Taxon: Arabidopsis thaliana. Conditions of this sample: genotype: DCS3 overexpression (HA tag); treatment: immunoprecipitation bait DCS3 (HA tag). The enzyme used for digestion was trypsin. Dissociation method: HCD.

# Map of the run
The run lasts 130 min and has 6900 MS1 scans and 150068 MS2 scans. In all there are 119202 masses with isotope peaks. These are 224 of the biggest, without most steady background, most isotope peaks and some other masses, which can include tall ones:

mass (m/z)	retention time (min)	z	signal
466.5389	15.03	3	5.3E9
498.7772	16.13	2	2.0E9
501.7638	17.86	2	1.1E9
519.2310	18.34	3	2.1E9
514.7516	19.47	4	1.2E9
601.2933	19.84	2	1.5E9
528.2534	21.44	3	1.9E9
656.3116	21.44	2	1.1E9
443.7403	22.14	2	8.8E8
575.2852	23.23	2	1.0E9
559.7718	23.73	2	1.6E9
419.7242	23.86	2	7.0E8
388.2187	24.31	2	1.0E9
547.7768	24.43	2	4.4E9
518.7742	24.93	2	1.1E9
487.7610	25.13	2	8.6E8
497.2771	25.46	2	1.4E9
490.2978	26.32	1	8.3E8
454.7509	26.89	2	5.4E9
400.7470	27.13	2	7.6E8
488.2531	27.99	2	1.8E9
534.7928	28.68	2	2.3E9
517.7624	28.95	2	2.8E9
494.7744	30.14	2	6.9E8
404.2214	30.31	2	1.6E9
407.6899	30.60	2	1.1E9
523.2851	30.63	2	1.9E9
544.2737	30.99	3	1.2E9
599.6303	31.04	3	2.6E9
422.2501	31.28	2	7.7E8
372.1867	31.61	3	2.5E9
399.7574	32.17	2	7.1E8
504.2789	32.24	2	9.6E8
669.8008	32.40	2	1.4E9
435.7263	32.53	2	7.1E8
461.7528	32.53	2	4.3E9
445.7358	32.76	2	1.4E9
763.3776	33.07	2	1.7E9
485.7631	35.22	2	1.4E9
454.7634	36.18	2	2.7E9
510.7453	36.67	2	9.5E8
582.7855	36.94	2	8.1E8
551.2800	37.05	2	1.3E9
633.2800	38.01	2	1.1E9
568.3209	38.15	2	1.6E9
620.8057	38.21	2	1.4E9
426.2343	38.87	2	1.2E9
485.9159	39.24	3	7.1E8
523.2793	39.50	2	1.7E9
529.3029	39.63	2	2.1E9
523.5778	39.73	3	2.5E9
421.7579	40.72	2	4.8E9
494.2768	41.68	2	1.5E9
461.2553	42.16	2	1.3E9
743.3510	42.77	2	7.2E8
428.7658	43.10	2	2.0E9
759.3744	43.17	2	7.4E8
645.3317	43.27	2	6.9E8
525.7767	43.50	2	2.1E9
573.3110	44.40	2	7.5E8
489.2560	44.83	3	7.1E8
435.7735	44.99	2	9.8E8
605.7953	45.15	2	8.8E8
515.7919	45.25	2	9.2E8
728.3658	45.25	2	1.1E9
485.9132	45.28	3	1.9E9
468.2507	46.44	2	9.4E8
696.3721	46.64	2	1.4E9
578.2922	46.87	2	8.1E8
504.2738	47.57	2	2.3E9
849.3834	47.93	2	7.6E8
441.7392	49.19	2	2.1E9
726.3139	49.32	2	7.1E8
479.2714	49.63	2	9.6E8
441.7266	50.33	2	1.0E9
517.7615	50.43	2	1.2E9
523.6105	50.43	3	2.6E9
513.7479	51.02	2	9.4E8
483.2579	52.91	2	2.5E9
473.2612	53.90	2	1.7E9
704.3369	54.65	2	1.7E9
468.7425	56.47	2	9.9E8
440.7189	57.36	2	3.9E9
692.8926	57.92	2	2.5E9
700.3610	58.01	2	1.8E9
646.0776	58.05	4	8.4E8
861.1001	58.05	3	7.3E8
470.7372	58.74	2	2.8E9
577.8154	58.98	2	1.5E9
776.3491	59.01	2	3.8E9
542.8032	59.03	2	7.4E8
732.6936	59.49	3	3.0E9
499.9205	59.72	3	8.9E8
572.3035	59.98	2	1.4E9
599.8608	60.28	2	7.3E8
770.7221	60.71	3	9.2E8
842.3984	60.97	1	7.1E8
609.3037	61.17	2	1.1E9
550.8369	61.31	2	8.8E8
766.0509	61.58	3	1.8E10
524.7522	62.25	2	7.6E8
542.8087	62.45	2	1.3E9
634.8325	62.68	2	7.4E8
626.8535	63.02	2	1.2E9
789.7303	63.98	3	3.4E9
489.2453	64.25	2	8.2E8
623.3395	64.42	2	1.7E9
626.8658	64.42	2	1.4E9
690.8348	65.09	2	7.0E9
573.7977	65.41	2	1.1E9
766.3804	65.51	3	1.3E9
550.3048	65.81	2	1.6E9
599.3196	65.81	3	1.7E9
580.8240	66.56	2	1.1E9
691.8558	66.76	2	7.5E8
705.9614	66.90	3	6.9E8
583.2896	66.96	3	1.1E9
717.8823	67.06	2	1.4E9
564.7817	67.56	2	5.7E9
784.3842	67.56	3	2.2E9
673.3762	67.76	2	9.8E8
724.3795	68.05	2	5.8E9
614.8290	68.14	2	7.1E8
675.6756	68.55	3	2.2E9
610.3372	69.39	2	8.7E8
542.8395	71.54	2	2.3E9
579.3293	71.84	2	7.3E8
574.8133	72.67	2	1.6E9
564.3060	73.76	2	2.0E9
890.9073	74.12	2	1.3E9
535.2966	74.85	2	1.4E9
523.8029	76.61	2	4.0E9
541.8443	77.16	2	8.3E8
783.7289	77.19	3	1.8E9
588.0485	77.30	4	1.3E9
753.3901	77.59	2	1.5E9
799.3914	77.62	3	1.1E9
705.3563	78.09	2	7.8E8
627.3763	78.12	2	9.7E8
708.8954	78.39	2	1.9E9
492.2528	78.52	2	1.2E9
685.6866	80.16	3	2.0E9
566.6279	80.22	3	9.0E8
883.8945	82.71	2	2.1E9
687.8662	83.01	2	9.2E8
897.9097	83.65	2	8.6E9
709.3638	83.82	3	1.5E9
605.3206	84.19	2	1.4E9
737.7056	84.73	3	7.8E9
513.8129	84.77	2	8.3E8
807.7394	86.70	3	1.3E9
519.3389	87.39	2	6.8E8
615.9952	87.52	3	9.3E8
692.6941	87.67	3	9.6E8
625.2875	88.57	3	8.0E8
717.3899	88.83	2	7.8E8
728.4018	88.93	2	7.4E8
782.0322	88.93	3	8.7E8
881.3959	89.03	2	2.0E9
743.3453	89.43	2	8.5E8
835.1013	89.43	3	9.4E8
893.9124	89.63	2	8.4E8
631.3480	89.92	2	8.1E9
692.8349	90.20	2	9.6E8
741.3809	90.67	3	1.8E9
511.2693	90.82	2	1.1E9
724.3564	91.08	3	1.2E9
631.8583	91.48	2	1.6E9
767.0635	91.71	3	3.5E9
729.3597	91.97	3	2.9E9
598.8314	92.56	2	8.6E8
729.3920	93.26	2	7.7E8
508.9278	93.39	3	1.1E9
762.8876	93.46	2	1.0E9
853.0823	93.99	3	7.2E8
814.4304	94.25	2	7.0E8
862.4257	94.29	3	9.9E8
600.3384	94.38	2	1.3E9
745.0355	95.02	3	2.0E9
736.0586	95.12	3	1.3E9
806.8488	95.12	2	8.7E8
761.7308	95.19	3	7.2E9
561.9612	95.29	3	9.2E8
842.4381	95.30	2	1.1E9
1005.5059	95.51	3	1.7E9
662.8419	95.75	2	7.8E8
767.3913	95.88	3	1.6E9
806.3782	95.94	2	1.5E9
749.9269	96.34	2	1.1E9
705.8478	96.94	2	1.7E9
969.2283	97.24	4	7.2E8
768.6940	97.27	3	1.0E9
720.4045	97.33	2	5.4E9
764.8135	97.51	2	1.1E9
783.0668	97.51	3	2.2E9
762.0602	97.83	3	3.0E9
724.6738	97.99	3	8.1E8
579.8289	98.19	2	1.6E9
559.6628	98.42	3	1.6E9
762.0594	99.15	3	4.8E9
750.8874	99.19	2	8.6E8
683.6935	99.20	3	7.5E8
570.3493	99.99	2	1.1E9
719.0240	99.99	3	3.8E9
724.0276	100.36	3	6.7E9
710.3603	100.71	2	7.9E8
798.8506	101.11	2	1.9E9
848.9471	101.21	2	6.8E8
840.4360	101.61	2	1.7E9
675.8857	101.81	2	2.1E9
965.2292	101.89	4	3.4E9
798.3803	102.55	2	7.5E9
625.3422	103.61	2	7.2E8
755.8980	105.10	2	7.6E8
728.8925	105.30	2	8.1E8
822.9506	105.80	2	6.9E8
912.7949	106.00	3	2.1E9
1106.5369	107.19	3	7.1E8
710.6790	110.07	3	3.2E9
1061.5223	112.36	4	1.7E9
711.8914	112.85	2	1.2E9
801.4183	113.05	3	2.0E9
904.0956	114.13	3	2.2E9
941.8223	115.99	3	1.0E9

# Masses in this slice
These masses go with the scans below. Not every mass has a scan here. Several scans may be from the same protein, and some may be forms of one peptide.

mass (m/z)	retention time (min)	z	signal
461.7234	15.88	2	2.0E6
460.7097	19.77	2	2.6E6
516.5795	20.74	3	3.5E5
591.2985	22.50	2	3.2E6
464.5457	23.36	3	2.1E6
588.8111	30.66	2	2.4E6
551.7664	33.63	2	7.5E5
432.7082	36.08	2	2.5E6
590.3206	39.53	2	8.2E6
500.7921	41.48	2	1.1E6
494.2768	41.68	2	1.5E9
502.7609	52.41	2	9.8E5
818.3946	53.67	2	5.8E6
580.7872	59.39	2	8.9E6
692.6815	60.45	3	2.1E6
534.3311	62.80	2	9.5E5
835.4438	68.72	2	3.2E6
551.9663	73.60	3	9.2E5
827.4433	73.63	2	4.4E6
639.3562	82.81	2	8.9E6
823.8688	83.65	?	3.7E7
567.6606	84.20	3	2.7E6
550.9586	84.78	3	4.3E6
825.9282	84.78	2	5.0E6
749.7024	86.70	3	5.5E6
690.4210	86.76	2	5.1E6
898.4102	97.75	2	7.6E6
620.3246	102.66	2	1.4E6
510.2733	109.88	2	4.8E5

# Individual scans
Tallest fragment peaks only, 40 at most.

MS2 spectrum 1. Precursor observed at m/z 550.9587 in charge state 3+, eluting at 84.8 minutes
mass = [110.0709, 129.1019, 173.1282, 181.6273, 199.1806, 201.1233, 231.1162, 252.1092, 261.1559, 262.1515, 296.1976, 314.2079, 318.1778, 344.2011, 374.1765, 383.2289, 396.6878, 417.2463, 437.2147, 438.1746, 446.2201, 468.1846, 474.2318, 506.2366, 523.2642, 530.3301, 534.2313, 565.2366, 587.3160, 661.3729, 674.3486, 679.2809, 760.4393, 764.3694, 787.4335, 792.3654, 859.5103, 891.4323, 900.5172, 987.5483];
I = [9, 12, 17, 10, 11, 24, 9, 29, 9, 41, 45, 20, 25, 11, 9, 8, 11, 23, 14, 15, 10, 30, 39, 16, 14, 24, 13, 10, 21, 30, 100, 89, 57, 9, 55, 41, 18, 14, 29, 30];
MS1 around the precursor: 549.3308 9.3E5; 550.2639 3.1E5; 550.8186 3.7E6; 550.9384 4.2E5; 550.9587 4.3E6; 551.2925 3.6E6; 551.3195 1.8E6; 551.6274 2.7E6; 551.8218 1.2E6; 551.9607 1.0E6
Rank 1: NHTDPNIVVMLVGNK (0.99)
Protein: Ras-related protein RABA1b (RABA1B, Q39222) (or a close relative)
Explained peaks:
| m/z | ion |
|---|---|
| 261.1559 | y2 |
| 318.1778 | y3 |
| 417.2463 | y4 |
| 530.3301 | y5 |
| 661.3729 | y6 |
| 760.4393 | y7 |
| 859.5103 | y8 |
| 252.1092 | b2 |
| 468.1846 | b4 |
| 565.2366 | b5 |
| 679.2809 | b6 |
| 792.3654 | b7 |
| 396.6878 | b7 2+ |
| 891.4323 | b8 |
| 446.2201 | b8 2+ |
| 129.1019 | y1-H2O |
| 437.2147 | b8-H2O 2+ |
| 764.3694 | a7 |
| 231.1162 | internal VM |
| 344.2011 | internal VML |
| 110.0709 | Imm-H |

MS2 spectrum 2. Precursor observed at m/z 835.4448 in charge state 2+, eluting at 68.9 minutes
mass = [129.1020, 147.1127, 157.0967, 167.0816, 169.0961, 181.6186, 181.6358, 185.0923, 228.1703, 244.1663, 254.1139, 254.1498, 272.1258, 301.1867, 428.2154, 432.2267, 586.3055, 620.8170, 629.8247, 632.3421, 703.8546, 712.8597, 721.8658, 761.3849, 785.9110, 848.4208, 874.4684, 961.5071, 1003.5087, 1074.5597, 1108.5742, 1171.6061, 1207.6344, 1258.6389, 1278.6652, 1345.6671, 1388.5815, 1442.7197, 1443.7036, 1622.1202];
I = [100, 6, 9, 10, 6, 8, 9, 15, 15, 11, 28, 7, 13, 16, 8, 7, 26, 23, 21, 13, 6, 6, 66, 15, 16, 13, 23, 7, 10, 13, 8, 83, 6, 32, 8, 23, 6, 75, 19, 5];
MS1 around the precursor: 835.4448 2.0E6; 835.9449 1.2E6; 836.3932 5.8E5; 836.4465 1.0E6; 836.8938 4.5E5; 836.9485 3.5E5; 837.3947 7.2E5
Rank 1: unidentified

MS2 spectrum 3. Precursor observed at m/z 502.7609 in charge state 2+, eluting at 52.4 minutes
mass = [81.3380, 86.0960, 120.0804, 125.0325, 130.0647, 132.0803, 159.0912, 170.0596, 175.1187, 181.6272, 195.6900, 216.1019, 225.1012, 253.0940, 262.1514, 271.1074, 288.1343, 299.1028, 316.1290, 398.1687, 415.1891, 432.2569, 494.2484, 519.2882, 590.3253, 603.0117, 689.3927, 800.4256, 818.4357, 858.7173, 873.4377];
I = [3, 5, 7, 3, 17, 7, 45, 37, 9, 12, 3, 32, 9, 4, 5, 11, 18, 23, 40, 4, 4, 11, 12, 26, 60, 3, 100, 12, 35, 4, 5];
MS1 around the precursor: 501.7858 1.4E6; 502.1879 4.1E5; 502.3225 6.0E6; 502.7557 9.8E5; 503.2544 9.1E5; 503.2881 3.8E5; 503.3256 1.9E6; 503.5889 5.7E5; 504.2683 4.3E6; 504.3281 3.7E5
Rank 1: WEVASGLSR (0.99)
Protein: Peroxisomal membrane protein 11B (PEX11B, Q9STY0)
Explained peaks:
| m/z | ion |
|---|---|
| 175.1187 | y1 |
| 262.1514 | y2 |
| 432.2569 | y4 |
| 519.2882 | y5 |
| 590.3253 | y6 |
| 689.3927 | y7 |
| 818.4357 | y8 |
| 316.1290 | b2 |
| 800.4256 | y8-H2O |
| 288.1343 | a2 |
| 494.2484 | parent-NH3 2+ |
| 86.0960 | Imm-L/I |
| 159.0912 | Imm-W |

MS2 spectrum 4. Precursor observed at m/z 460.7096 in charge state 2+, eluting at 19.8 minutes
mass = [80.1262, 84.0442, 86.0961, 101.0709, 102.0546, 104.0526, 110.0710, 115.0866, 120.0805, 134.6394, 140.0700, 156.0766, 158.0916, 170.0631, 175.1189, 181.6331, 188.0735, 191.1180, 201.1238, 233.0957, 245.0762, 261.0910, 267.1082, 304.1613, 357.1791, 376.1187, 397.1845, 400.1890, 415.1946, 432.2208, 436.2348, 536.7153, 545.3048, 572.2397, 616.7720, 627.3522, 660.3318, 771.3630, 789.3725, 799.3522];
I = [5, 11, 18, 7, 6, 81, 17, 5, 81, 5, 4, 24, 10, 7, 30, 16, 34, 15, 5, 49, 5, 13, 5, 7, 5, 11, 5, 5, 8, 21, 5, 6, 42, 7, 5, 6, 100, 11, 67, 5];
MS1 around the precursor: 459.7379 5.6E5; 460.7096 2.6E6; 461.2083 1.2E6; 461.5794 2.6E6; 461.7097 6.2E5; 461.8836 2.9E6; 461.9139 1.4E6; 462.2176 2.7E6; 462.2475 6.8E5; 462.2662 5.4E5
Rank 1: MEDIQER (0.99)
Protein: Lycopene beta cyclase, chloroplastic (LCY1, Q38933)
Explained peaks:
| m/z | ion |
|---|---|
| 175.1189 | y1 |
| 304.1613 | y2 |
| 432.2208 | y3 |
| 545.3048 | y4 |
| 660.3318 | y5 |
| 789.3725 | y6 |
| 261.0910 | b2 |
| 376.1187 | b3 |
| 158.0916 | y1-NH3 |
| 415.1946 | y3-NH3 |
| 771.3630 | y6-H2O |
| 233.0957 | a2 |
| 245.0762 | internal ED |
| 357.1791 | internal DIQ |
| 84.0442 | Imm-E-H2O |
| 86.0961 | Imm-L/I |
| 101.0709 | Imm-Q |
| 102.0546 | Imm-E |
| 104.0526 | Imm-M |

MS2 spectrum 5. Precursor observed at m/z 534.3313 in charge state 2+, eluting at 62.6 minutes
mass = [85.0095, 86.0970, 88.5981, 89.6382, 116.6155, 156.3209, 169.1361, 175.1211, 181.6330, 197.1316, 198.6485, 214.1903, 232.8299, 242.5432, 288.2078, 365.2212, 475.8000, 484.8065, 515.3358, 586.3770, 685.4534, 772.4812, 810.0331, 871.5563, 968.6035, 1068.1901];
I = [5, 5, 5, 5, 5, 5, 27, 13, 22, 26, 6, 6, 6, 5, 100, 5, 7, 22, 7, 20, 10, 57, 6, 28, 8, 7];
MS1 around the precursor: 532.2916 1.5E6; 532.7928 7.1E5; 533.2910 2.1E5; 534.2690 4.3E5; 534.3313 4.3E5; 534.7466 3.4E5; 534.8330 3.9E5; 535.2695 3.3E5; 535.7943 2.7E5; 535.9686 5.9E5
Rank 1: VPVSVAQVIR (0.99)
Protein: Protein ecdysoneless homolog (At5g65490, Q9LSM5)
Explained peaks:
| m/z | ion |
|---|---|
| 175.1211 | y1 |
| 288.2078 | y2 |
| 515.3358 | y4 |
| 586.3770 | y5 |
| 685.4534 | y6 |
| 772.4812 | y7 |
| 871.5563 | y8 |
| 968.6035 | y9 |
| 484.8065 | y9 2+ |
| 197.1316 | b2 |
| 475.8000 | y9-H2O 2+ |
| 365.2212 | b4-H2O |
| 169.1361 | a2 |
| 86.0970 | Imm-L/I |

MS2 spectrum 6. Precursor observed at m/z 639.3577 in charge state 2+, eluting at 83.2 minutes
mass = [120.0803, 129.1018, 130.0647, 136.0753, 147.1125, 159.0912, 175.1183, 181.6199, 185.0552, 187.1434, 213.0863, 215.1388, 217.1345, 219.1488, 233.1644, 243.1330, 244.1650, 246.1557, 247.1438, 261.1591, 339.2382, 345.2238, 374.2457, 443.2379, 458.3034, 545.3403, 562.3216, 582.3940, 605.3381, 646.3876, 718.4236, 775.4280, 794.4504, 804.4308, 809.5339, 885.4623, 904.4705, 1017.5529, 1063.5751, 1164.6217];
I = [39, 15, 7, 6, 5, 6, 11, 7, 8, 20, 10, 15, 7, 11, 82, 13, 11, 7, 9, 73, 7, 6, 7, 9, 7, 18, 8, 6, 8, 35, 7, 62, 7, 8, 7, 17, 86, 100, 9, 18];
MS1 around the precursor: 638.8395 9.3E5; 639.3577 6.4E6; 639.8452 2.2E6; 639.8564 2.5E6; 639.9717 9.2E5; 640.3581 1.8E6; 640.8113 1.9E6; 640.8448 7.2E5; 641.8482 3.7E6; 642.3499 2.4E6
Rank 1: IFLEETSLVAR (0.99)
Protein: Lycopene beta cyclase, chloroplastic (LCY1, Q38933)
Explained peaks:
| m/z | ion |
|---|---|
| 175.1183 | y1 |
| 246.1557 | y2 |
| 345.2238 | y3 |
| 458.3034 | y4 |
| 545.3403 | y5 |
| 646.3876 | y6 |
| 775.4280 | y7 |
| 904.4705 | y8 |
| 1017.5529 | y9 |
| 1164.6217 | y10 |
| 261.1591 | b2 |
| 374.2457 | b3 |
| 233.1644 | a2 |
| 215.1388 | internal LE-CO |
| 243.1330 | internal LE |
| 120.0803 | Imm-F |

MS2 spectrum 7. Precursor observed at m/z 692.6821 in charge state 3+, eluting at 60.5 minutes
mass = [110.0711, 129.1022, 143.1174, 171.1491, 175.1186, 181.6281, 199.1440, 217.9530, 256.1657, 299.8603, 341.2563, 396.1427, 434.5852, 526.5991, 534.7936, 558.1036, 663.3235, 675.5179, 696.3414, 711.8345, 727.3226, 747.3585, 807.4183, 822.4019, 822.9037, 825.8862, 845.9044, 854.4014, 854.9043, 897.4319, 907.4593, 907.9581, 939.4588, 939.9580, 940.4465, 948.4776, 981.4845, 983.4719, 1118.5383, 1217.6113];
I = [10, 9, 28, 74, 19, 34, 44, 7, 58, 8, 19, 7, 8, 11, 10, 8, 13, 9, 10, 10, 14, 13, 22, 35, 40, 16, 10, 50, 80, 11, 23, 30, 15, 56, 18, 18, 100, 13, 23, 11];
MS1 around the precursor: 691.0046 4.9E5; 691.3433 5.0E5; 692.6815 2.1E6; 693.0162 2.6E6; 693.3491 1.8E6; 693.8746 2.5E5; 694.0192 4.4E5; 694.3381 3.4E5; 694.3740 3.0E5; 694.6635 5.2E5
Rank 1: VVGIGGTAGM[Oxidation]VHPSTGYMVAR (0.90)
Protein: Lycopene beta cyclase, chloroplastic (LCY1, Q38933)
Explained peaks:
| m/z | ion |
|---|---|
| 175.1186 | y1 |
| 696.3414 | y6 |
| 981.4845 | y9 |
| 1118.5383 | y10 |
| 1217.6113 | y11 |
| 825.8862 | y16 2+ |
| 854.4014 | y17 2+ |
| 939.4588 | y19 2+ |
| 199.1440 | b2 |
| 256.1657 | b3 |
| 822.4019 | y17-CH4SO 2+ |
| 907.4593 | y19-CH4SO 2+ |
| 171.1491 | a2 |
| 110.0711 | Imm-H |
| 822.9037 | y17-CH4SO 2+ iso1 |
| 854.9043 | y17 2+ iso1 |
| 907.9581 | y19-CH4SO 2+ iso1 |

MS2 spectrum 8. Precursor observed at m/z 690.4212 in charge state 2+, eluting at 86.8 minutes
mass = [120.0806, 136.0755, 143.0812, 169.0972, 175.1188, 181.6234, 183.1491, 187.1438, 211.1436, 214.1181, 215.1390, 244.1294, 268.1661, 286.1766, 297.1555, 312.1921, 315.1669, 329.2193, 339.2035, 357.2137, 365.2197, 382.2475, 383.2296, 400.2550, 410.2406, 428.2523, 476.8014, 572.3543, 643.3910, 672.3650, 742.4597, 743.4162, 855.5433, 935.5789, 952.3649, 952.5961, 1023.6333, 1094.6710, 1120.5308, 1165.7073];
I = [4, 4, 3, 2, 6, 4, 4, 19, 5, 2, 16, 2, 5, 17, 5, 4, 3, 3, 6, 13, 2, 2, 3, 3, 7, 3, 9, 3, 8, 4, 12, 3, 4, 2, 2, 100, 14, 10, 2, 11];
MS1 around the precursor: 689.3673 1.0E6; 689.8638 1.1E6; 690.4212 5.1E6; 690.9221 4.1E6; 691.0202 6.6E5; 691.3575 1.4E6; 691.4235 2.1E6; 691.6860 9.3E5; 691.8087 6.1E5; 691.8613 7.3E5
Rank 1: TLAAAPIVANAIVR (0.99)
Protein: Lycopene beta cyclase, chloroplastic (LCY1, Q38933)
Explained peaks:
| m/z | ion |
|---|---|
| 175.1188 | y1 |
| 572.3543 | y5 |
| 643.3910 | y6 |
| 742.4597 | y7 |
| 855.5433 | y8 |
| 952.5961 | y9 |
| 476.8014 | y9 2+ |
| 1023.6333 | y10 |
| 1094.6710 | y11 |
| 1165.7073 | y12 |
| 215.1390 | b2 |
| 286.1766 | b3 |
| 357.2137 | b4 |
| 428.2523 | b5 |
| 268.1661 | b3-H2O |
| 339.2035 | b4-H2O |
| 410.2406 | b5-H2O |
| 187.1438 | a2 |
| 329.2193 | a4 |
| 400.2550 | a5 |
| 143.0812 | internal AA |
| 169.0972 | internal AP |
| 183.1491 | internal PI-CO |
| 211.1436 | internal PI |
| 214.1181 | internal AAA |

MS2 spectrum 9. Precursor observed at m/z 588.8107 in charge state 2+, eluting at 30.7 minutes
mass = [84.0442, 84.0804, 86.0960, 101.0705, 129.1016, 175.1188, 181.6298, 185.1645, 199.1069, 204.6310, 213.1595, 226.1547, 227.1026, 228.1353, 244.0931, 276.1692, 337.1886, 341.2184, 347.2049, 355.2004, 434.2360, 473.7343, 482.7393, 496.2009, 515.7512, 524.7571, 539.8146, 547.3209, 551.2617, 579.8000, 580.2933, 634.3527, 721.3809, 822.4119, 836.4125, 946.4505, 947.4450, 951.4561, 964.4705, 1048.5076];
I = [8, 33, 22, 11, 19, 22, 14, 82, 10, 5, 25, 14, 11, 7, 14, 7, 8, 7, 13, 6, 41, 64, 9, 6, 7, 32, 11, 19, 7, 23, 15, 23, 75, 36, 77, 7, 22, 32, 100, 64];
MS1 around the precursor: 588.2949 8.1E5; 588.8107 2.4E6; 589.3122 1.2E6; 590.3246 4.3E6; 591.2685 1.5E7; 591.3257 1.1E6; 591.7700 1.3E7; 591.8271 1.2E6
Rank 1: LVQDSSLSATR (0.99)
Protein: Phosphatidate cytidylyltransferase, mitochondrial (At3g47630, A0A654FIA1)
Explained peaks:
| m/z | ion |
|---|---|
| 175.1188 | y1 |
| 276.1692 | y2 |
| 347.2049 | y3 |
| 434.2360 | y4 |
| 547.3209 | y5 |
| 634.3527 | y6 |
| 721.3809 | y7 |
| 836.4125 | y8 |
| 964.4705 | y9 |
| 482.7393 | y9 2+ |
| 213.1595 | b2 |
| 341.2184 | b3 |
| 947.4450 | y9-NH3 |
| 473.7343 | y9-H2O 2+ |
| 185.1645 | a2 |
| 228.1353 | internal VQ |
| 244.0931 | internal QD |
| 84.0442 | Imm-Q-NH3 |
| 86.0960 | Imm-L/I |
| 101.0705 | Imm-Q |

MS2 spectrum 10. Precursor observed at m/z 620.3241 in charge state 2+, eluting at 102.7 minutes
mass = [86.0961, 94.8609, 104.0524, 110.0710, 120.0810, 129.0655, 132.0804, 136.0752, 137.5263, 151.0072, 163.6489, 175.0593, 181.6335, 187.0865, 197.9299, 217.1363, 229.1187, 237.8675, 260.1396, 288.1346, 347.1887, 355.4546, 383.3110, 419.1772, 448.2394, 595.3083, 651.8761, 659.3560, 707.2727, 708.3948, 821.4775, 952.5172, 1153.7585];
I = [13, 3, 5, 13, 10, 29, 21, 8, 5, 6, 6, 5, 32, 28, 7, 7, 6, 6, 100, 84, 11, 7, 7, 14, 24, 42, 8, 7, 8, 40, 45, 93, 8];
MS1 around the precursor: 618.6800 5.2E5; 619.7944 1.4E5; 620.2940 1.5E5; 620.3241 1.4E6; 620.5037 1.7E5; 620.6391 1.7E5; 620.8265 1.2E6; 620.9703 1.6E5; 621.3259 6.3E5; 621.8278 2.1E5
Rank 1: TWMLIFTAEK (0.99)
Protein: hypothetical protein (AT9943_LOCUS1560, A0A7G2DXL7)
Explained peaks:
| m/z | ion |
|---|---|
| 347.1887 | y3 |
| 448.2394 | y4 |
| 595.3083 | y5 |
| 708.3948 | y6 |
| 821.4775 | y7 |
| 952.5172 | y8 |
| 288.1346 | b2 |
| 419.1772 | b3 |
| 260.1396 | a2 |
| 86.0961 | Imm-L/I |
| 104.0524 | Imm-M |
| 120.0810 | Imm-F |

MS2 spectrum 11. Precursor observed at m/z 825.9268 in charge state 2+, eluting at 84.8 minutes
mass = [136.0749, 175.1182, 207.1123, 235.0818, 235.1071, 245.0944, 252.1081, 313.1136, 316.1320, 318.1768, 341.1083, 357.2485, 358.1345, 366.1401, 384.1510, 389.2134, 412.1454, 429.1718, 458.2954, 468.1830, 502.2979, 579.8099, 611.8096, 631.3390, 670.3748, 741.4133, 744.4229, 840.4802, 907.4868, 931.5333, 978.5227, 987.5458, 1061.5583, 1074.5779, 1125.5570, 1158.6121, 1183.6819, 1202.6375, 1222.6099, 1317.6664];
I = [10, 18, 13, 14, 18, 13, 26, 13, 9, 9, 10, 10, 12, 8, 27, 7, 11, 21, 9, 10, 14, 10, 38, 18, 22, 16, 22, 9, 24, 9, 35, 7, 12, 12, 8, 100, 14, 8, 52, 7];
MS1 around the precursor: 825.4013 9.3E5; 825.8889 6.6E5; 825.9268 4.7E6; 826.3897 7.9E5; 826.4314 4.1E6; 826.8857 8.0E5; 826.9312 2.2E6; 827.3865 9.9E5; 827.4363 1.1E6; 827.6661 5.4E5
Rank 1: YAVNGASFVAPDTPLK with an M+1 precursor (0.90)
Protein: At4g22010 (SKS4, O65449)
Explained peaks:
| m/z | ion |
|---|---|
| 357.2485 | y3 |
| 458.2954 | y4 |
| 670.3748 | y6 |
| 741.4133 | y7 |
| 840.4802 | y8 |
| 987.5458 | y9 |
| 1074.5779 | y10 |
| 1202.6375 | y12 |
| 235.1071 | b2 |
| 207.1123 | a2 |
| 136.0749 | Imm-Y |

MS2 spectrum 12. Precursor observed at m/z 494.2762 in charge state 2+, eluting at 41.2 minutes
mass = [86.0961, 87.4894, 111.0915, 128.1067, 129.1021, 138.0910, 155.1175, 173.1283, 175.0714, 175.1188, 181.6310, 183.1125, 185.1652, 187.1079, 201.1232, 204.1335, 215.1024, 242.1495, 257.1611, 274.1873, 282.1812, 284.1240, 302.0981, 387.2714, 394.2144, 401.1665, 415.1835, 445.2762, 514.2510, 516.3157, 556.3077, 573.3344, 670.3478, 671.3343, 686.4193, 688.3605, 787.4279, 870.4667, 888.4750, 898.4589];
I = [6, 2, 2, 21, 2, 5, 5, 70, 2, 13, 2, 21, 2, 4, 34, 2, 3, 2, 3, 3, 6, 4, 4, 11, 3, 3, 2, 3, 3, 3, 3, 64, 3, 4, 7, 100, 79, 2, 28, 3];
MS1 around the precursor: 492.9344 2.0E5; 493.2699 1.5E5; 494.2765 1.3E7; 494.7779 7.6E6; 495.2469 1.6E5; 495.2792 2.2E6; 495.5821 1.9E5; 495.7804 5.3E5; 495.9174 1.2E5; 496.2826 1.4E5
Rank 1: DSVLQIQGK (0.80)
Protein: Cyclase-associated protein 1 (CAP1, O65902), if the peptide is right
Explained peaks:
| m/z | ion |
|---|---|
| 204.1335 | y2 |
| 445.2762 | y4 |
| 573.3344 | y5 |
| 686.4193 | y6 |
| 129.1021 | y1-H2O |
| 187.1079 | y2-NH3 |
| 556.3077 | y5-NH3 |
| 284.1240 | b3-H2O |
| 175.0714 | a2 |
| 86.0961 | Imm-L/I |

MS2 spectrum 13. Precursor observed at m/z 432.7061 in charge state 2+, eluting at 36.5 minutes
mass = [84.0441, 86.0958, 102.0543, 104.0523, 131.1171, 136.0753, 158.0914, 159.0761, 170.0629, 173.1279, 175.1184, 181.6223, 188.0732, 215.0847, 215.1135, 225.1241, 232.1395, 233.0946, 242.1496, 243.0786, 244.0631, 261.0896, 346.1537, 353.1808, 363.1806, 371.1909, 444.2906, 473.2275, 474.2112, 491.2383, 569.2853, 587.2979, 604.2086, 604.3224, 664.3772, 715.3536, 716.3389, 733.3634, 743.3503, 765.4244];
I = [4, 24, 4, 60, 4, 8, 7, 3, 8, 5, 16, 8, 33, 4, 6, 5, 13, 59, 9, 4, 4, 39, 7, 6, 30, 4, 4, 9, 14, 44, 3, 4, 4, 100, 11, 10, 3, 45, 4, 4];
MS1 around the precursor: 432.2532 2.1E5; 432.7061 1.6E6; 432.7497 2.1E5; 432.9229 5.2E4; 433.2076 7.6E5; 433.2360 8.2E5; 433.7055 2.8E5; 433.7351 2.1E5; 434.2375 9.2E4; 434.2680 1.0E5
Rank 1: MELQMGR (0.99)
Protein: Cyclase-associated protein 1 (CAP1, O65902)
Explained peaks:
| m/z | ion |
|---|---|
| 175.1184 | y1 |
| 232.1395 | y2 |
| 363.1806 | y3 |
| 491.2383 | y4 |
| 604.3224 | y5 |
| 733.3634 | y6 |
| 261.0896 | b2 |
| 158.0914 | y1-NH3 |
| 215.1135 | y2-NH3 |
| 346.1537 | y3-NH3 |
| 473.2275 | y4-H2O |
| 474.2112 | y4-NH3 |
| 587.2979 | y5-NH3 |
| 715.3536 | y6-H2O |
| 716.3389 | y6-NH3 |
| 243.0786 | b2-H2O |
| 233.0946 | a2 |
| 242.1496 | internal LQ |
| 353.1808 | internal ELQ-H2O |
| 371.1909 | internal ELQ |
| 84.0441 | Imm-E-H2O |
| 86.0958 | Imm-L/I |
| 102.0543 | Imm-E |
| 104.0523 | Imm-M |

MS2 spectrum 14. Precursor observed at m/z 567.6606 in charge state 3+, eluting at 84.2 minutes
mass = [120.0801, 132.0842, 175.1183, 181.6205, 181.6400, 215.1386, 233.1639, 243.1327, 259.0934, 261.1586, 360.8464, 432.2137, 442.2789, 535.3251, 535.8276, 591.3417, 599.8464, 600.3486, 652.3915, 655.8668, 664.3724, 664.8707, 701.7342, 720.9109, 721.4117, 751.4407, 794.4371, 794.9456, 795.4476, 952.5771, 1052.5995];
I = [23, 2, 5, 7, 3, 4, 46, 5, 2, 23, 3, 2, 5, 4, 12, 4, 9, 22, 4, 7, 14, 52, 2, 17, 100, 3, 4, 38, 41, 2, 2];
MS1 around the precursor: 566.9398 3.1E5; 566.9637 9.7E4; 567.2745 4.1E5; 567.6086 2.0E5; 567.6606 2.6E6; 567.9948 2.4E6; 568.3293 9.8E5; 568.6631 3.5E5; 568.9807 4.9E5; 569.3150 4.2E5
Rank 1: IFLEETSLVARPGLR (0.99)
Protein: Lycopene beta cyclase, chloroplastic (LCY1, Q38933)
Explained peaks:
| m/z | ion |
|---|---|
| 175.1183 | y1 |
| 442.2789 | y4 |
| 535.3251 | y10 2+ |
| 599.8464 | y11 2+ |
| 664.3724 | y12 2+ |
| 720.9109 | y13 2+ |
| 794.4371 | y14 2+ |
| 261.1586 | b2 |
| 652.3915 | y6-NH3 |
| 233.1639 | a2 |
| 120.0801 | Imm-F |

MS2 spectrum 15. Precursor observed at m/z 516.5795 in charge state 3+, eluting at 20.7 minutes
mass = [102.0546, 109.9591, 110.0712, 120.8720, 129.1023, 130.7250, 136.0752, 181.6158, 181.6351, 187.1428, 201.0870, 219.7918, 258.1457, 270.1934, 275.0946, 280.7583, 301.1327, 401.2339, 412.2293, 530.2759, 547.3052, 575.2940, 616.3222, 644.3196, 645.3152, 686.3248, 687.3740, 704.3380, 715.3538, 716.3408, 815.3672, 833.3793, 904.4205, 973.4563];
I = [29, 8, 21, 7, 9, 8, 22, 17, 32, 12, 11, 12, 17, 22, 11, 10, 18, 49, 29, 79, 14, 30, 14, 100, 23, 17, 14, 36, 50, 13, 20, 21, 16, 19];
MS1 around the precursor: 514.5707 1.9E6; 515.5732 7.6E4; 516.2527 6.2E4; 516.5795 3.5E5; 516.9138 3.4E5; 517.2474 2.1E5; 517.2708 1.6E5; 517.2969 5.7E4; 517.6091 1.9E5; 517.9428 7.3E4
Rank 1: RLMENAEEYHQK (0.99)
Protein: Protein ecdysoneless homolog (At5g65490, Q9LSM5)
Explained peaks:
| m/z | ion |
|---|---|
| 412.2293 | y3 |
| 575.2940 | y4 |
| 704.3380 | y5 |
| 833.3793 | y6 |
| 904.4205 | y7 |
| 270.1934 | b2 |
| 401.2339 | b3 |
| 530.2759 | b4 |
| 644.3196 | b5 |
| 715.3538 | b6 |
| 129.1023 | y1-H2O |
| 258.1457 | y2-NH3 |
| 686.3248 | y5-H2O |
| 815.3672 | y6-H2O |
| 616.3222 | a5 |
| 201.0870 | internal AE |
| 301.1327 | internal YH |
| 102.0546 | Imm-E |
| 110.0712 | Imm-H |
| 136.0752 | Imm-Y |

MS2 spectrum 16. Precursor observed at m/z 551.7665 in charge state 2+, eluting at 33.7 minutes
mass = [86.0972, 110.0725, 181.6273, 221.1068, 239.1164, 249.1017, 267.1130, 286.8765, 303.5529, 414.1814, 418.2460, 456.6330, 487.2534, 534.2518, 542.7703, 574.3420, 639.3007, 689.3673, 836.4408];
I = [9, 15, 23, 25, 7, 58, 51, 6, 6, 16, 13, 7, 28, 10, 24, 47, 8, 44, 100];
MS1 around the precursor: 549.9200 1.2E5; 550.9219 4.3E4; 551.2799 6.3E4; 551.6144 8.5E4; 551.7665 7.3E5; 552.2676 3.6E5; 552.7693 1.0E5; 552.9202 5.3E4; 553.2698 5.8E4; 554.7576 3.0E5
Rank 1: EHFDGVSVGR (0.99)
Protein: Small ribosomal subunit protein mS75 (GCD1, Q9LVA9)
Explained peaks:
| m/z | ion |
|---|---|
| 418.2460 | y4 |
| 574.3420 | y6 |
| 689.3673 | y7 |
| 836.4408 | y8 |
| 487.2534 | y9 2+ |
| 267.1130 | b2 |
| 414.1814 | b3 |
| 249.1017 | b2-H2O |
| 239.1164 | a2 |
| 542.7703 | parent-H2O 2+ |
| 110.0725 | Imm-H |

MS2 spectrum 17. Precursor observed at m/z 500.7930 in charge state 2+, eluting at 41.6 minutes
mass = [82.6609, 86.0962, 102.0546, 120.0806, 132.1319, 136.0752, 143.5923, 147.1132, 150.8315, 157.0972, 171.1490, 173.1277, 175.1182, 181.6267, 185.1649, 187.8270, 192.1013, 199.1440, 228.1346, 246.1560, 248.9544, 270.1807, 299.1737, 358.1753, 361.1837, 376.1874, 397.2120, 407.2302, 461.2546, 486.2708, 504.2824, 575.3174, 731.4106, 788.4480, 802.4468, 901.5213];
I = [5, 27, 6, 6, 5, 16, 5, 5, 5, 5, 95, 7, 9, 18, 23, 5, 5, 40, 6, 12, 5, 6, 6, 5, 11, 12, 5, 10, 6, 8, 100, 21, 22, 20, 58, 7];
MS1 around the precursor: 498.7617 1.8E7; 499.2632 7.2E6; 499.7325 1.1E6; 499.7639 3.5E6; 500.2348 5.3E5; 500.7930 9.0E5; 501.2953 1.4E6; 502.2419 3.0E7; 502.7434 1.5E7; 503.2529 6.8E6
Rank 1: VVAGVAPPYK (0.99)
Protein: Mitochondrial uncoupling protein 5 (PUMP5, Q9SJY5)
Explained peaks:
| m/z | ion |
|---|---|
| 147.1132 | y1 |
| 407.2302 | y3 |
| 504.2824 | y4 |
| 575.3174 | y5 |
| 731.4106 | y7 |
| 802.4468 | y8 |
| 901.5213 | y9 |
| 199.1440 | b2 |
| 270.1807 | b3 |
| 486.2708 | y4-H2O |
| 171.1490 | a2 |
| 157.0972 | internal GV |
| 228.1346 | internal VAG |
| 299.1737 | internal AGVA |
| 358.1753 | internal PPY |
| 136.0752 | Imm-Y |

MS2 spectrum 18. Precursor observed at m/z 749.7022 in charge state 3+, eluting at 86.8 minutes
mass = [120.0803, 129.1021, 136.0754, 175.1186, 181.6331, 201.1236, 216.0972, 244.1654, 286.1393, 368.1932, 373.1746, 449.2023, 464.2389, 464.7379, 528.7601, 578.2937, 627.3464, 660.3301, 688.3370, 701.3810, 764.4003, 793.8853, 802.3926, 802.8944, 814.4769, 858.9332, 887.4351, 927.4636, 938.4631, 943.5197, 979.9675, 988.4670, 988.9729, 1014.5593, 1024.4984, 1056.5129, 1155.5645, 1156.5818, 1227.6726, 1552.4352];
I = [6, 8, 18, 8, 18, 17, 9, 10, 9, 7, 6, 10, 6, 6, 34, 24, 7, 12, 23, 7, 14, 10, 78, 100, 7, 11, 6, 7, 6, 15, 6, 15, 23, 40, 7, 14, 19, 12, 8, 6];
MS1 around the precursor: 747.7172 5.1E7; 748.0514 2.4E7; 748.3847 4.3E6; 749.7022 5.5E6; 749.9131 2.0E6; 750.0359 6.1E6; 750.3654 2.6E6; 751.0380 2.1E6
Rank 1: no peptide assigned

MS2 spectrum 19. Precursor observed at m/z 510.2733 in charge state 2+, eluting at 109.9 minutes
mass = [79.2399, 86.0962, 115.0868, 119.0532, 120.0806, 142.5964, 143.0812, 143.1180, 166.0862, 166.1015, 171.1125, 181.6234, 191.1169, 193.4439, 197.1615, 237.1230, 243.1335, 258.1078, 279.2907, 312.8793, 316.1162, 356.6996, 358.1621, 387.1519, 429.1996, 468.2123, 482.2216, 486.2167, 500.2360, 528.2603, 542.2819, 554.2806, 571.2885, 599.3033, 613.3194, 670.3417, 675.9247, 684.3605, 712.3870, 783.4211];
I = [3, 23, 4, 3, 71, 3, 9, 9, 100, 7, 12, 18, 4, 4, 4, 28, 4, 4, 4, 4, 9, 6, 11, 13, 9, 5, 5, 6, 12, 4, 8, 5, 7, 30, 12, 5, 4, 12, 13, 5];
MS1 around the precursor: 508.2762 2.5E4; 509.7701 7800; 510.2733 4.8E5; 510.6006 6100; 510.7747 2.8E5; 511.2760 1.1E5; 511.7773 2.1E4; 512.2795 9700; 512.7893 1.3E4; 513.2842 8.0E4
Rank 1: VAADEILAAF (0.99)
Protein: hypothetical protein (AT9943_LOCUS1560, A0A7G2DXL7)
Explained peaks:
| m/z | ion |
|---|---|
| 166.0862 | y1 |
| 237.1230 | y2 |
| 171.1125 | b2 |
| 486.2167 | b5 |
| 599.3033 | b6 |
| 712.3870 | b7 |
| 783.4211 | b8 |
| 468.2123 | b5-H2O |
| 143.1180 | a2 |
| 115.0868 | internal AA-CO |
| 143.0812 | internal AA |
| 243.1335 | internal EI |
| 258.1078 | internal AAD |
| 316.1162 | internal ADE |
| 358.1621 | internal DEI |
| 387.1519 | internal AADE |
| 429.1996 | internal ADEI |
| 86.0962 | Imm-L/I |
| 120.0806 | Imm-F |

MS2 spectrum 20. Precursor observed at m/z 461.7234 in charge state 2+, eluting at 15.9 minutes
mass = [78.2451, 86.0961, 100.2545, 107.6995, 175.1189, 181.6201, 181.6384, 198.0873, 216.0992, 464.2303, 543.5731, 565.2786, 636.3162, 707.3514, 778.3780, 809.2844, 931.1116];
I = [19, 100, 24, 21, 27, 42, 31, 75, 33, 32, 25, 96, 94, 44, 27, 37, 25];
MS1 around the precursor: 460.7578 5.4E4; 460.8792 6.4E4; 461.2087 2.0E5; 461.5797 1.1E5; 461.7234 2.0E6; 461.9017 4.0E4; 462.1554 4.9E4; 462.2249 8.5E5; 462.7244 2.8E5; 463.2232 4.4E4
Rank 1: GSAAATASMR (0.99)
Protein: Protein transport protein Sec61 subunit beta (At2g45070, P38389)
Explained peaks:
| m/z | ion |
|---|---|
| 175.1189 | y1 |
| 464.2303 | y4 |
| 565.2786 | y5 |
| 636.3162 | y6 |
| 707.3514 | y7 |
| 216.0992 | b3 |
| 198.0873 | b3-H2O |

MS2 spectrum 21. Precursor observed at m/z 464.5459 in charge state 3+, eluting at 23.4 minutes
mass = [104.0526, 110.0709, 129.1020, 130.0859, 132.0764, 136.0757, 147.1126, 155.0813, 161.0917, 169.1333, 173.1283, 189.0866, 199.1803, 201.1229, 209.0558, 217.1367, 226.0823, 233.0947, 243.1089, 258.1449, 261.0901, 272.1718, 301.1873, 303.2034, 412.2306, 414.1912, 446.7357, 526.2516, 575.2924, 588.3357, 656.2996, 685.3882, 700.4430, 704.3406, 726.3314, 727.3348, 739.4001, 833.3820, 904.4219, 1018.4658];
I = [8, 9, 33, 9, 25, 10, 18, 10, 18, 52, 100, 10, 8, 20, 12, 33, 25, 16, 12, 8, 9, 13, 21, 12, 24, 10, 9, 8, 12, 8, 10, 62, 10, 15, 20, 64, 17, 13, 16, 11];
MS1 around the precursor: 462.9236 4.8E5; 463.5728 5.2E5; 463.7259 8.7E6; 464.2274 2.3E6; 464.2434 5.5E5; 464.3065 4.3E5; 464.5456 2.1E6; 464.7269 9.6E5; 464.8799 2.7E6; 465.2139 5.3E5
Against scan 15, the neutral mass is about 156.10 Da lighter. Recurring here: scan 15's y3, y4, y5, y6 and y7.
Rank 1: LMENAEEYHQK (0.99)
Protein: Protein ecdysoneless homolog (At5g65490, Q9LSM5)
Explained peaks:
| m/z | ion |
|---|---|
| 147.1126 | y1 |
| 412.2306 | y3 |
| 575.2924 | y4 |
| 704.3406 | y5 |
| 833.3820 | y6 |
| 904.4219 | y7 |
| 1018.4658 | y8 |
| 129.1020 | y1-H2O |
| 130.0859 | y1-NH3 |
| 258.1449 | y2-NH3 |
| 217.1367 | a2 |
| 104.0526 | Imm-M |
| 110.0709 | Imm-H |
| 136.0757 | Imm-Y |

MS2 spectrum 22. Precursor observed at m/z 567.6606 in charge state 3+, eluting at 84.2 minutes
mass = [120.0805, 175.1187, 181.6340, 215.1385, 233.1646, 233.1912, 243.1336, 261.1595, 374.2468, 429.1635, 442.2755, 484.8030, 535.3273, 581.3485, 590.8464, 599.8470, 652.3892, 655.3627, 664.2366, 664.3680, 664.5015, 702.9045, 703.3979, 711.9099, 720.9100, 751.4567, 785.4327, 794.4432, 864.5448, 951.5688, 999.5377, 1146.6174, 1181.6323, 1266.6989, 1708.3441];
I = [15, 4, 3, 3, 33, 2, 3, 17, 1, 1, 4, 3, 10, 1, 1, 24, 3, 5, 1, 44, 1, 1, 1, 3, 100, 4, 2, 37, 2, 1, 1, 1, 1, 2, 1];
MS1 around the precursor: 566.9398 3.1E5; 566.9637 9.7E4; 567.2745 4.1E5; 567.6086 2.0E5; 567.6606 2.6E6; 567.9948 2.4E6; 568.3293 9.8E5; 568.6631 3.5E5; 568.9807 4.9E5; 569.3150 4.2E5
The same precursor as scan 14 and at about the same time. The peaks in common include that scan's b2, y1, y4, y10 2+, y11 2+, y12 2+, y13 2+ and y14 2+.
Rank 1: IFLEETSLVARPGLR (0.99)
Protein: Lycopene beta cyclase, chloroplastic (LCY1, Q38933)
Explained peaks:
| m/z | ion |
|---|---|
| 175.1187 | y1 |
| 442.2755 | y4 |
| 484.8030 | y9 2+ |
| 535.3273 | y10 2+ |
| 599.8470 | y11 2+ |
| 664.3680 | y12 2+ |
| 720.9100 | y13 2+ |
| 794.4432 | y14 2+ |
| 261.1595 | b2 |
| 374.2468 | b3 |
| 581.3485 | y5-NH3 |
| 652.3892 | y6-NH3 |
| 751.4567 | y7-NH3 |
| 864.5448 | y8-NH3 |
| 951.5688 | y9-NH3 |
| 590.8464 | y11-H2O 2+ |
| 655.3627 | y12-H2O 2+ |
| 711.9099 | y13-H2O 2+ |
| 785.4327 | y14-H2O 2+ |
| 233.1646 | a2 |
| 215.1385 | internal LE-CO |
| 243.1336 | internal LE |
| 120.0805 | Imm-F |

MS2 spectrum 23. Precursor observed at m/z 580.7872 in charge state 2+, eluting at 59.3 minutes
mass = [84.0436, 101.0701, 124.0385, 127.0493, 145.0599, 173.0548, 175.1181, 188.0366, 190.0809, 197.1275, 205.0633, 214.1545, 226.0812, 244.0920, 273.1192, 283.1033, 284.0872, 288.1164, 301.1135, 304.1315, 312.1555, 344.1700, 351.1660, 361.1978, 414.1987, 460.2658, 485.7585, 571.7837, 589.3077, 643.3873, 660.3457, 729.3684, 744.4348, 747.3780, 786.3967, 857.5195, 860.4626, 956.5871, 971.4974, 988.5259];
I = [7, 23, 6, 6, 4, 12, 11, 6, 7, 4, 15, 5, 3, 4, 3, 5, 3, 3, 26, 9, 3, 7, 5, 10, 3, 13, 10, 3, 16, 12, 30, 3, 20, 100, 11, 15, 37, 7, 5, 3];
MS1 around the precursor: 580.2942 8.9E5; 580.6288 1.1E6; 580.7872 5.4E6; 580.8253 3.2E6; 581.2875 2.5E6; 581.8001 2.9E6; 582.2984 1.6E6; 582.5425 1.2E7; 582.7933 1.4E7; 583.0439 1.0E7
Rank 1: GDQLSAEVWR (0.99)
Protein: Lycopene beta cyclase, chloroplastic (LCY1, Q38933)
Explained peaks:
| m/z | ion |
|---|---|
| 175.1181 | y1 |
| 361.1978 | y2 |
| 460.2658 | y3 |
| 589.3077 | y4 |
| 660.3457 | y5 |
| 747.3780 | y6 |
| 860.4626 | y7 |
| 988.5259 | y8 |
| 173.0548 | b2 |
| 301.1135 | b3 |
| 414.1987 | b4 |
| 344.1700 | y2-NH3 |
| 729.3684 | y6-H2O |
| 971.4974 | y8-NH3 |
| 485.7585 | y8-H2O 2+ |
| 283.1033 | b3-H2O |
| 284.0872 | b3-NH3 |
| 145.0599 | a2 |
| 273.1192 | a3 |
| 571.7837 | parent-H2O 2+ |
| 244.0920 | internal DQ |
| 288.1164 | internal SAE |
| 84.0436 | Imm-E-H2O |
| 101.0701 | Imm-Q |

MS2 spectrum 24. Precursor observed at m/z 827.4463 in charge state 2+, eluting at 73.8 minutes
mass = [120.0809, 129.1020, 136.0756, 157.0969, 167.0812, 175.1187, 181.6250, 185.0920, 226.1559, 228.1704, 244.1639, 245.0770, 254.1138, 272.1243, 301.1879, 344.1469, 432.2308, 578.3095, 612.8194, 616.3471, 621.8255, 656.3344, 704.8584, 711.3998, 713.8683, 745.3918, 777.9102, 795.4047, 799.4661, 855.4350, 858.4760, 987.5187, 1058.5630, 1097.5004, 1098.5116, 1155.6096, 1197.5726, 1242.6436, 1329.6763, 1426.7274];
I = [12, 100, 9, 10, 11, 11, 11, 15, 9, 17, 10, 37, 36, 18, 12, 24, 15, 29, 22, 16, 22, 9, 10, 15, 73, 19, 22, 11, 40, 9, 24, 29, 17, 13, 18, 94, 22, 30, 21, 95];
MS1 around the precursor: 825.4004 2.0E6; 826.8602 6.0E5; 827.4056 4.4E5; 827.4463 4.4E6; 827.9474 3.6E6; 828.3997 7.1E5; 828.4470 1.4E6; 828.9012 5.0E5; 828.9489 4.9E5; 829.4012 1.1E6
Rank 1: VKPSSPAELEALMGPK (0.99)
Protein: Glycine cleavage system H protein 3, mitochondrial (GDH3, Q9LQL0)
Explained peaks:
| m/z | ion |
|---|---|
| 244.1639 | y2 |
| 301.1879 | y3 |
| 432.2308 | y4 |
| 616.3471 | y6 |
| 745.3918 | y7 |
| 858.4760 | y8 |
| 987.5187 | y9 |
| 1058.5630 | y10 |
| 1155.6096 | y11 |
| 578.3095 | y11 2+ |
| 1242.6436 | y12 |
| 621.8255 | y12 2+ |
| 1329.6763 | y13 |
| 1426.7274 | y14 |
| 713.8683 | y14 2+ |
| 777.9102 | y15 2+ |
| 228.1704 | b2 |
| 129.1020 | y1-H2O |
| 226.1559 | y2-H2O |
| 612.8194 | y12-H2O 2+ |
| 656.3344 | y13-H2O 2+ |
| 704.8584 | y14-H2O 2+ |
| 157.0969 | internal PS-CO |
| 167.0812 | internal PS-H2O |
| 185.0920 | internal PS |
| 254.1138 | internal PSS-H2O |
| 272.1243 | internal PSS |

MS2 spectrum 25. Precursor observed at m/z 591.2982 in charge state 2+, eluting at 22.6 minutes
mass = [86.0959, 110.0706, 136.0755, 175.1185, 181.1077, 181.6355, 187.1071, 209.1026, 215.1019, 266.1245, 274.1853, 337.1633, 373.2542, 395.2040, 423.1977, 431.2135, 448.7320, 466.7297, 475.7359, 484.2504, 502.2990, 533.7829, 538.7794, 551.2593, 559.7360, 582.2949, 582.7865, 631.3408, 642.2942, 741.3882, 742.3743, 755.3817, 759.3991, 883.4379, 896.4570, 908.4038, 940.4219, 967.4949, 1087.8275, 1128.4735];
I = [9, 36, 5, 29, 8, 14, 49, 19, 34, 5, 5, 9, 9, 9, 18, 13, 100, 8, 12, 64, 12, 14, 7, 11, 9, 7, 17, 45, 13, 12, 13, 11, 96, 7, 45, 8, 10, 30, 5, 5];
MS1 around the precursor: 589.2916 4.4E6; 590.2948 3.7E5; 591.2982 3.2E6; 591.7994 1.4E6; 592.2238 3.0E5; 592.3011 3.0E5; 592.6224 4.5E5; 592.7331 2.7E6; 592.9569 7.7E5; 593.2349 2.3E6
Rank 1: DVAHQEEVVR (0.99)
Protein: Replication factor C subunit 4 (RFC4, Q93ZX1)
Explained peaks:
| m/z | ion |
|---|---|
| 175.1185 | y1 |
| 274.1853 | y2 |
| 373.2542 | y3 |
| 502.2990 | y4 |
| 631.3408 | y5 |
| 759.3991 | y6 |
| 896.4570 | y7 |
| 448.7320 | y7 2+ |
| 967.4949 | y8 |
| 484.2504 | y8 2+ |
| 533.7829 | y9 2+ |
| 215.1019 | b2 |
| 423.1977 | b4 |
| 551.2593 | b5 |
| 908.4038 | b8 |
| 741.3882 | y6-H2O |
| 742.3743 | y6-NH3 |
| 475.7359 | y8-NH3 2+ |
| 187.1071 | a2 |
| 395.2040 | a4 |
| 582.2949 | parent-H2O 2+ |
| 582.7865 | parent-NH3 2+ |
| 181.1077 | internal AH-CO |
| 209.1026 | internal AH |
| 266.1245 | internal HQ |
| 337.1633 | internal AHQ |
| 110.0706 | Imm-H |

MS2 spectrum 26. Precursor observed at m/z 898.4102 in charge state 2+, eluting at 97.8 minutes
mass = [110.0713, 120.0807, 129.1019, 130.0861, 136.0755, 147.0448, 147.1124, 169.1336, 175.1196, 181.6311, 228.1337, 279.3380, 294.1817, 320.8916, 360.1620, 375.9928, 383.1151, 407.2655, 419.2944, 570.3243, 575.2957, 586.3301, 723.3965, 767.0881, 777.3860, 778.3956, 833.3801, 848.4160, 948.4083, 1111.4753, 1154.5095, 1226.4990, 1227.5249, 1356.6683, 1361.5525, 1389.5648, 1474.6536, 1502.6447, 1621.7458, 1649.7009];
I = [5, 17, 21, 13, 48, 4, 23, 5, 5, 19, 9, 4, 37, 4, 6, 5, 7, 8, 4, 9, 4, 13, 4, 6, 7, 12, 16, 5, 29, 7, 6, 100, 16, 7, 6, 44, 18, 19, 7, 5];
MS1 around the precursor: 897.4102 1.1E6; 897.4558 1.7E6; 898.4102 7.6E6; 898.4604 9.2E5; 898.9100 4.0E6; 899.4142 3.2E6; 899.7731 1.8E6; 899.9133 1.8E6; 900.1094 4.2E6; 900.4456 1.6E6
Rank 1: [Acetyl]-AGYRVEDDYDYLFK (0.99)
Protein: Ras-related protein RABA1b (RABA1B, Q39222)
Explained peaks:
| m/z | ion |
|---|---|
| 147.1124 | y1 |
| 294.1817 | y2 |
| 407.2655 | y3 |
| 570.3243 | y4 |
| 848.4160 | y6 |
| 833.3801 | b7 |
| 948.4083 | b8 |
| 1111.4753 | b9 |
| 1226.4990 | b10 |
| 1389.5648 | b11 |
| 1502.6447 | b12 |
| 1649.7009 | b13 |
| 129.1019 | y1-H2O |
| 130.0861 | y1-NH3 |
| 1474.6536 | a12 |
| 120.0807 | Imm-F |
| 136.0755 | Imm-Y |

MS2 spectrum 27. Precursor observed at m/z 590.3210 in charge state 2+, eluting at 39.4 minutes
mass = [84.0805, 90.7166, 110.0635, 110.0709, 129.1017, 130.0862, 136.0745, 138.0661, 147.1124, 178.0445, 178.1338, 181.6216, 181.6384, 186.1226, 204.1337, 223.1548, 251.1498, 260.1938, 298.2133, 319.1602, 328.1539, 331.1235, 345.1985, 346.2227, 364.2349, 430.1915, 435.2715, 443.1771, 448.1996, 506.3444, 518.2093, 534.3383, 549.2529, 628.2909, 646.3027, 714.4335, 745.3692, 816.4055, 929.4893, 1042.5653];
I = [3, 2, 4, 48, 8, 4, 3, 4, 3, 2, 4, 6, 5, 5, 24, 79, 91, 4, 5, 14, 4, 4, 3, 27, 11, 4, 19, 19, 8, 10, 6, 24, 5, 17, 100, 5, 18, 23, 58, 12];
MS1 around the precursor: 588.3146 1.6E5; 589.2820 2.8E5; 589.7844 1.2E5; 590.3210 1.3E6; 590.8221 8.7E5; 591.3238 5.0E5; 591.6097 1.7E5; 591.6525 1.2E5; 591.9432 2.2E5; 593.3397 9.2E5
Rank 1: HLLAVPTEDGK (0.99)
Protein: Ras-related protein RABA1b (RABA1B, Q39222)
Explained peaks:
| m/z | ion |
|---|---|
| 147.1124 | y1 |
| 204.1337 | y2 |
| 319.1602 | y3 |
| 448.1996 | y4 |
| 549.2529 | y5 |
| 646.3027 | y6 |
| 745.3692 | y7 |
| 816.4055 | y8 |
| 929.4893 | y9 |
| 1042.5653 | y10 |
| 251.1498 | b2 |
| 364.2349 | b3 |
| 435.2715 | b4 |
| 534.3383 | b5 |
| 129.1017 | y1-H2O |
| 130.0862 | y1-NH3 |
| 186.1226 | y2-H2O |
| 430.1915 | y4-H2O |
| 628.2909 | y6-H2O |
| 346.2227 | b3-H2O |
| 714.4335 | b7-H2O |
| 223.1548 | a2 |
| 506.3444 | a5 |
| 298.2133 | internal LLA |
| 443.1771 | internal PTED |
| 84.0805 | Imm-K-NH3 |
| 110.0709 | Imm-H |

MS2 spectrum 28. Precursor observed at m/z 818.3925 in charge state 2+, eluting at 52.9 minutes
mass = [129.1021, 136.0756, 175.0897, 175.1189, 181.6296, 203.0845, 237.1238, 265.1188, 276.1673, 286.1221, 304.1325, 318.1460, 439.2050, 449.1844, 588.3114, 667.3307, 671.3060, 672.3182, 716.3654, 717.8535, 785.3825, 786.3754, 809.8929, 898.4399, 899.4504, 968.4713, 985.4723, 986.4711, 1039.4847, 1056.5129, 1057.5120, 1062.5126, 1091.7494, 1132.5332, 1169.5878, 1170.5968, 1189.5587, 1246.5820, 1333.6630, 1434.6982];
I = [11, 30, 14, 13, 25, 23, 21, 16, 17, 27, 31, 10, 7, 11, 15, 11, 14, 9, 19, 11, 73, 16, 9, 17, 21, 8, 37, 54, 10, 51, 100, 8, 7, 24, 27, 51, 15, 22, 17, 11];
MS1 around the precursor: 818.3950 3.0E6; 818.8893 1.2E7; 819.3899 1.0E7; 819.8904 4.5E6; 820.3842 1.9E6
Rank 1: MATYLASLNHEETR (0.99)
Protein: Porphobilinogen deaminase, chloroplastic (HEMC, Q43316)
Explained peaks:
| m/z | ion |
|---|---|
| 175.1189 | y1 |
| 276.1673 | y2 |
| 671.3060 | y5 |
| 898.4399 | y7 |
| 985.4723 | y8 |
| 1056.5129 | y9 |
| 1169.5878 | y10 |
| 203.0845 | b2 |
| 304.1325 | b3 |
| 1039.4847 | y9-NH3 |
| 286.1221 | b3-H2O |
| 449.1844 | b4-H2O |
| 175.0897 | a2 |
| 809.8929 | parent-NH3 2+ |
| 136.0756 | Imm-Y |

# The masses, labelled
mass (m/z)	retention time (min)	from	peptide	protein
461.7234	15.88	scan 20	GSAAATASMR	At2g45070
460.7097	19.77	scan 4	MEDIQER	LCY1
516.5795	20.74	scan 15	RLMENAEEYHQK	At5g65490
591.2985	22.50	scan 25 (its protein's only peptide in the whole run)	DVAHQEEVVR	RFC4 (rests on one peptide)
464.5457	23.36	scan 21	LMENAEEYHQK	At5g65490
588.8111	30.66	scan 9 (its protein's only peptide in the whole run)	LVQDSSLSATR	Phosphatidate cytidylyltransferase, mitochondrial (A0A654FIA1) (rests on one peptide)
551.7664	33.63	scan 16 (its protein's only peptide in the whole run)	EHFDGVSVGR	GCD1 (rests on one peptide)
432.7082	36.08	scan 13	MELQMGR	CAP1
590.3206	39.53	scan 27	HLLAVPTEDGK	RABA1B
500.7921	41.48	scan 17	VVAGVAPPYK	PUMP5
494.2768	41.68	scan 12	DSVLQIQGK (uncertain)	CAP1, if the peptide is right
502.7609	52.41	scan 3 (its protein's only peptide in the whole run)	WEVASGLSR	PEX11B (rests on one peptide)
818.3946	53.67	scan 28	MATYLASLNHEETR	HEMC
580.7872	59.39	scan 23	GDQLSAEVWR	LCY1
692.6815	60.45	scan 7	VVGIGGTAGM[Oxidation]VHPSTGYMVAR	LCY1
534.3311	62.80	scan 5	VPVSVAQVIR	At5g65490
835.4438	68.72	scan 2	unknown	-
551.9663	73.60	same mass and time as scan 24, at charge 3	VKPSSPAELEALMGPK	GDH3
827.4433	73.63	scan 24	VKPSSPAELEALMGPK	GDH3
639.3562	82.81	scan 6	IFLEETSLVAR	LCY1
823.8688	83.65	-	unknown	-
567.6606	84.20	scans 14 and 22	IFLEETSLVARPGLR	LCY1
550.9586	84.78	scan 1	NHTDPNIVVMLVGNK	RABA1B (or a close relative)
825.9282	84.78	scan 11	YAVNGASFVAPDTPLK with an M+1 precursor	SKS4
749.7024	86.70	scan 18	unknown	-
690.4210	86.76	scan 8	TLAAAPIVANAIVR	LCY1
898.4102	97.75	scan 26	[Acetyl]-AGYRVEDDYDYLFK	RABA1B
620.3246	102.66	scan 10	TWMLIFTAEK	hypothetical protein (A0A7G2DXL7)
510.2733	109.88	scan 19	VAADEILAAF	hypothetical protein (A0A7G2DXL7)

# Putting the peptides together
- Scans 1, 26 and 27: 3 peptides of Ras-related protein RABA1b (RABA1B, Q39222). These scans cover residues 2-15, 113-127 and 132-142 of its 216 residues. 1 of the peptides could also come from a close relative.
- Scans 4, 6, 7, 8, 14, 22 and 23: 6 peptides of Lycopene beta cyclase, chloroplastic (LCY1, Q38933). These scans cover residues 293-314, 350-384 and 396-405 of its 501 residues.
- Scans 5, 15 and 21: 3 peptides of Protein ecdysoneless homolog (At5g65490, Q9LSM5). These scans cover residues 211-220 and 353-364 of its 643 residues.
- Scans 10 and 19: 2 peptides of hypothetical protein (AT9943_LOCUS1560, A0A7G2DXL7). These scans cover residues 66-75 and 101-110 of its 423 residues.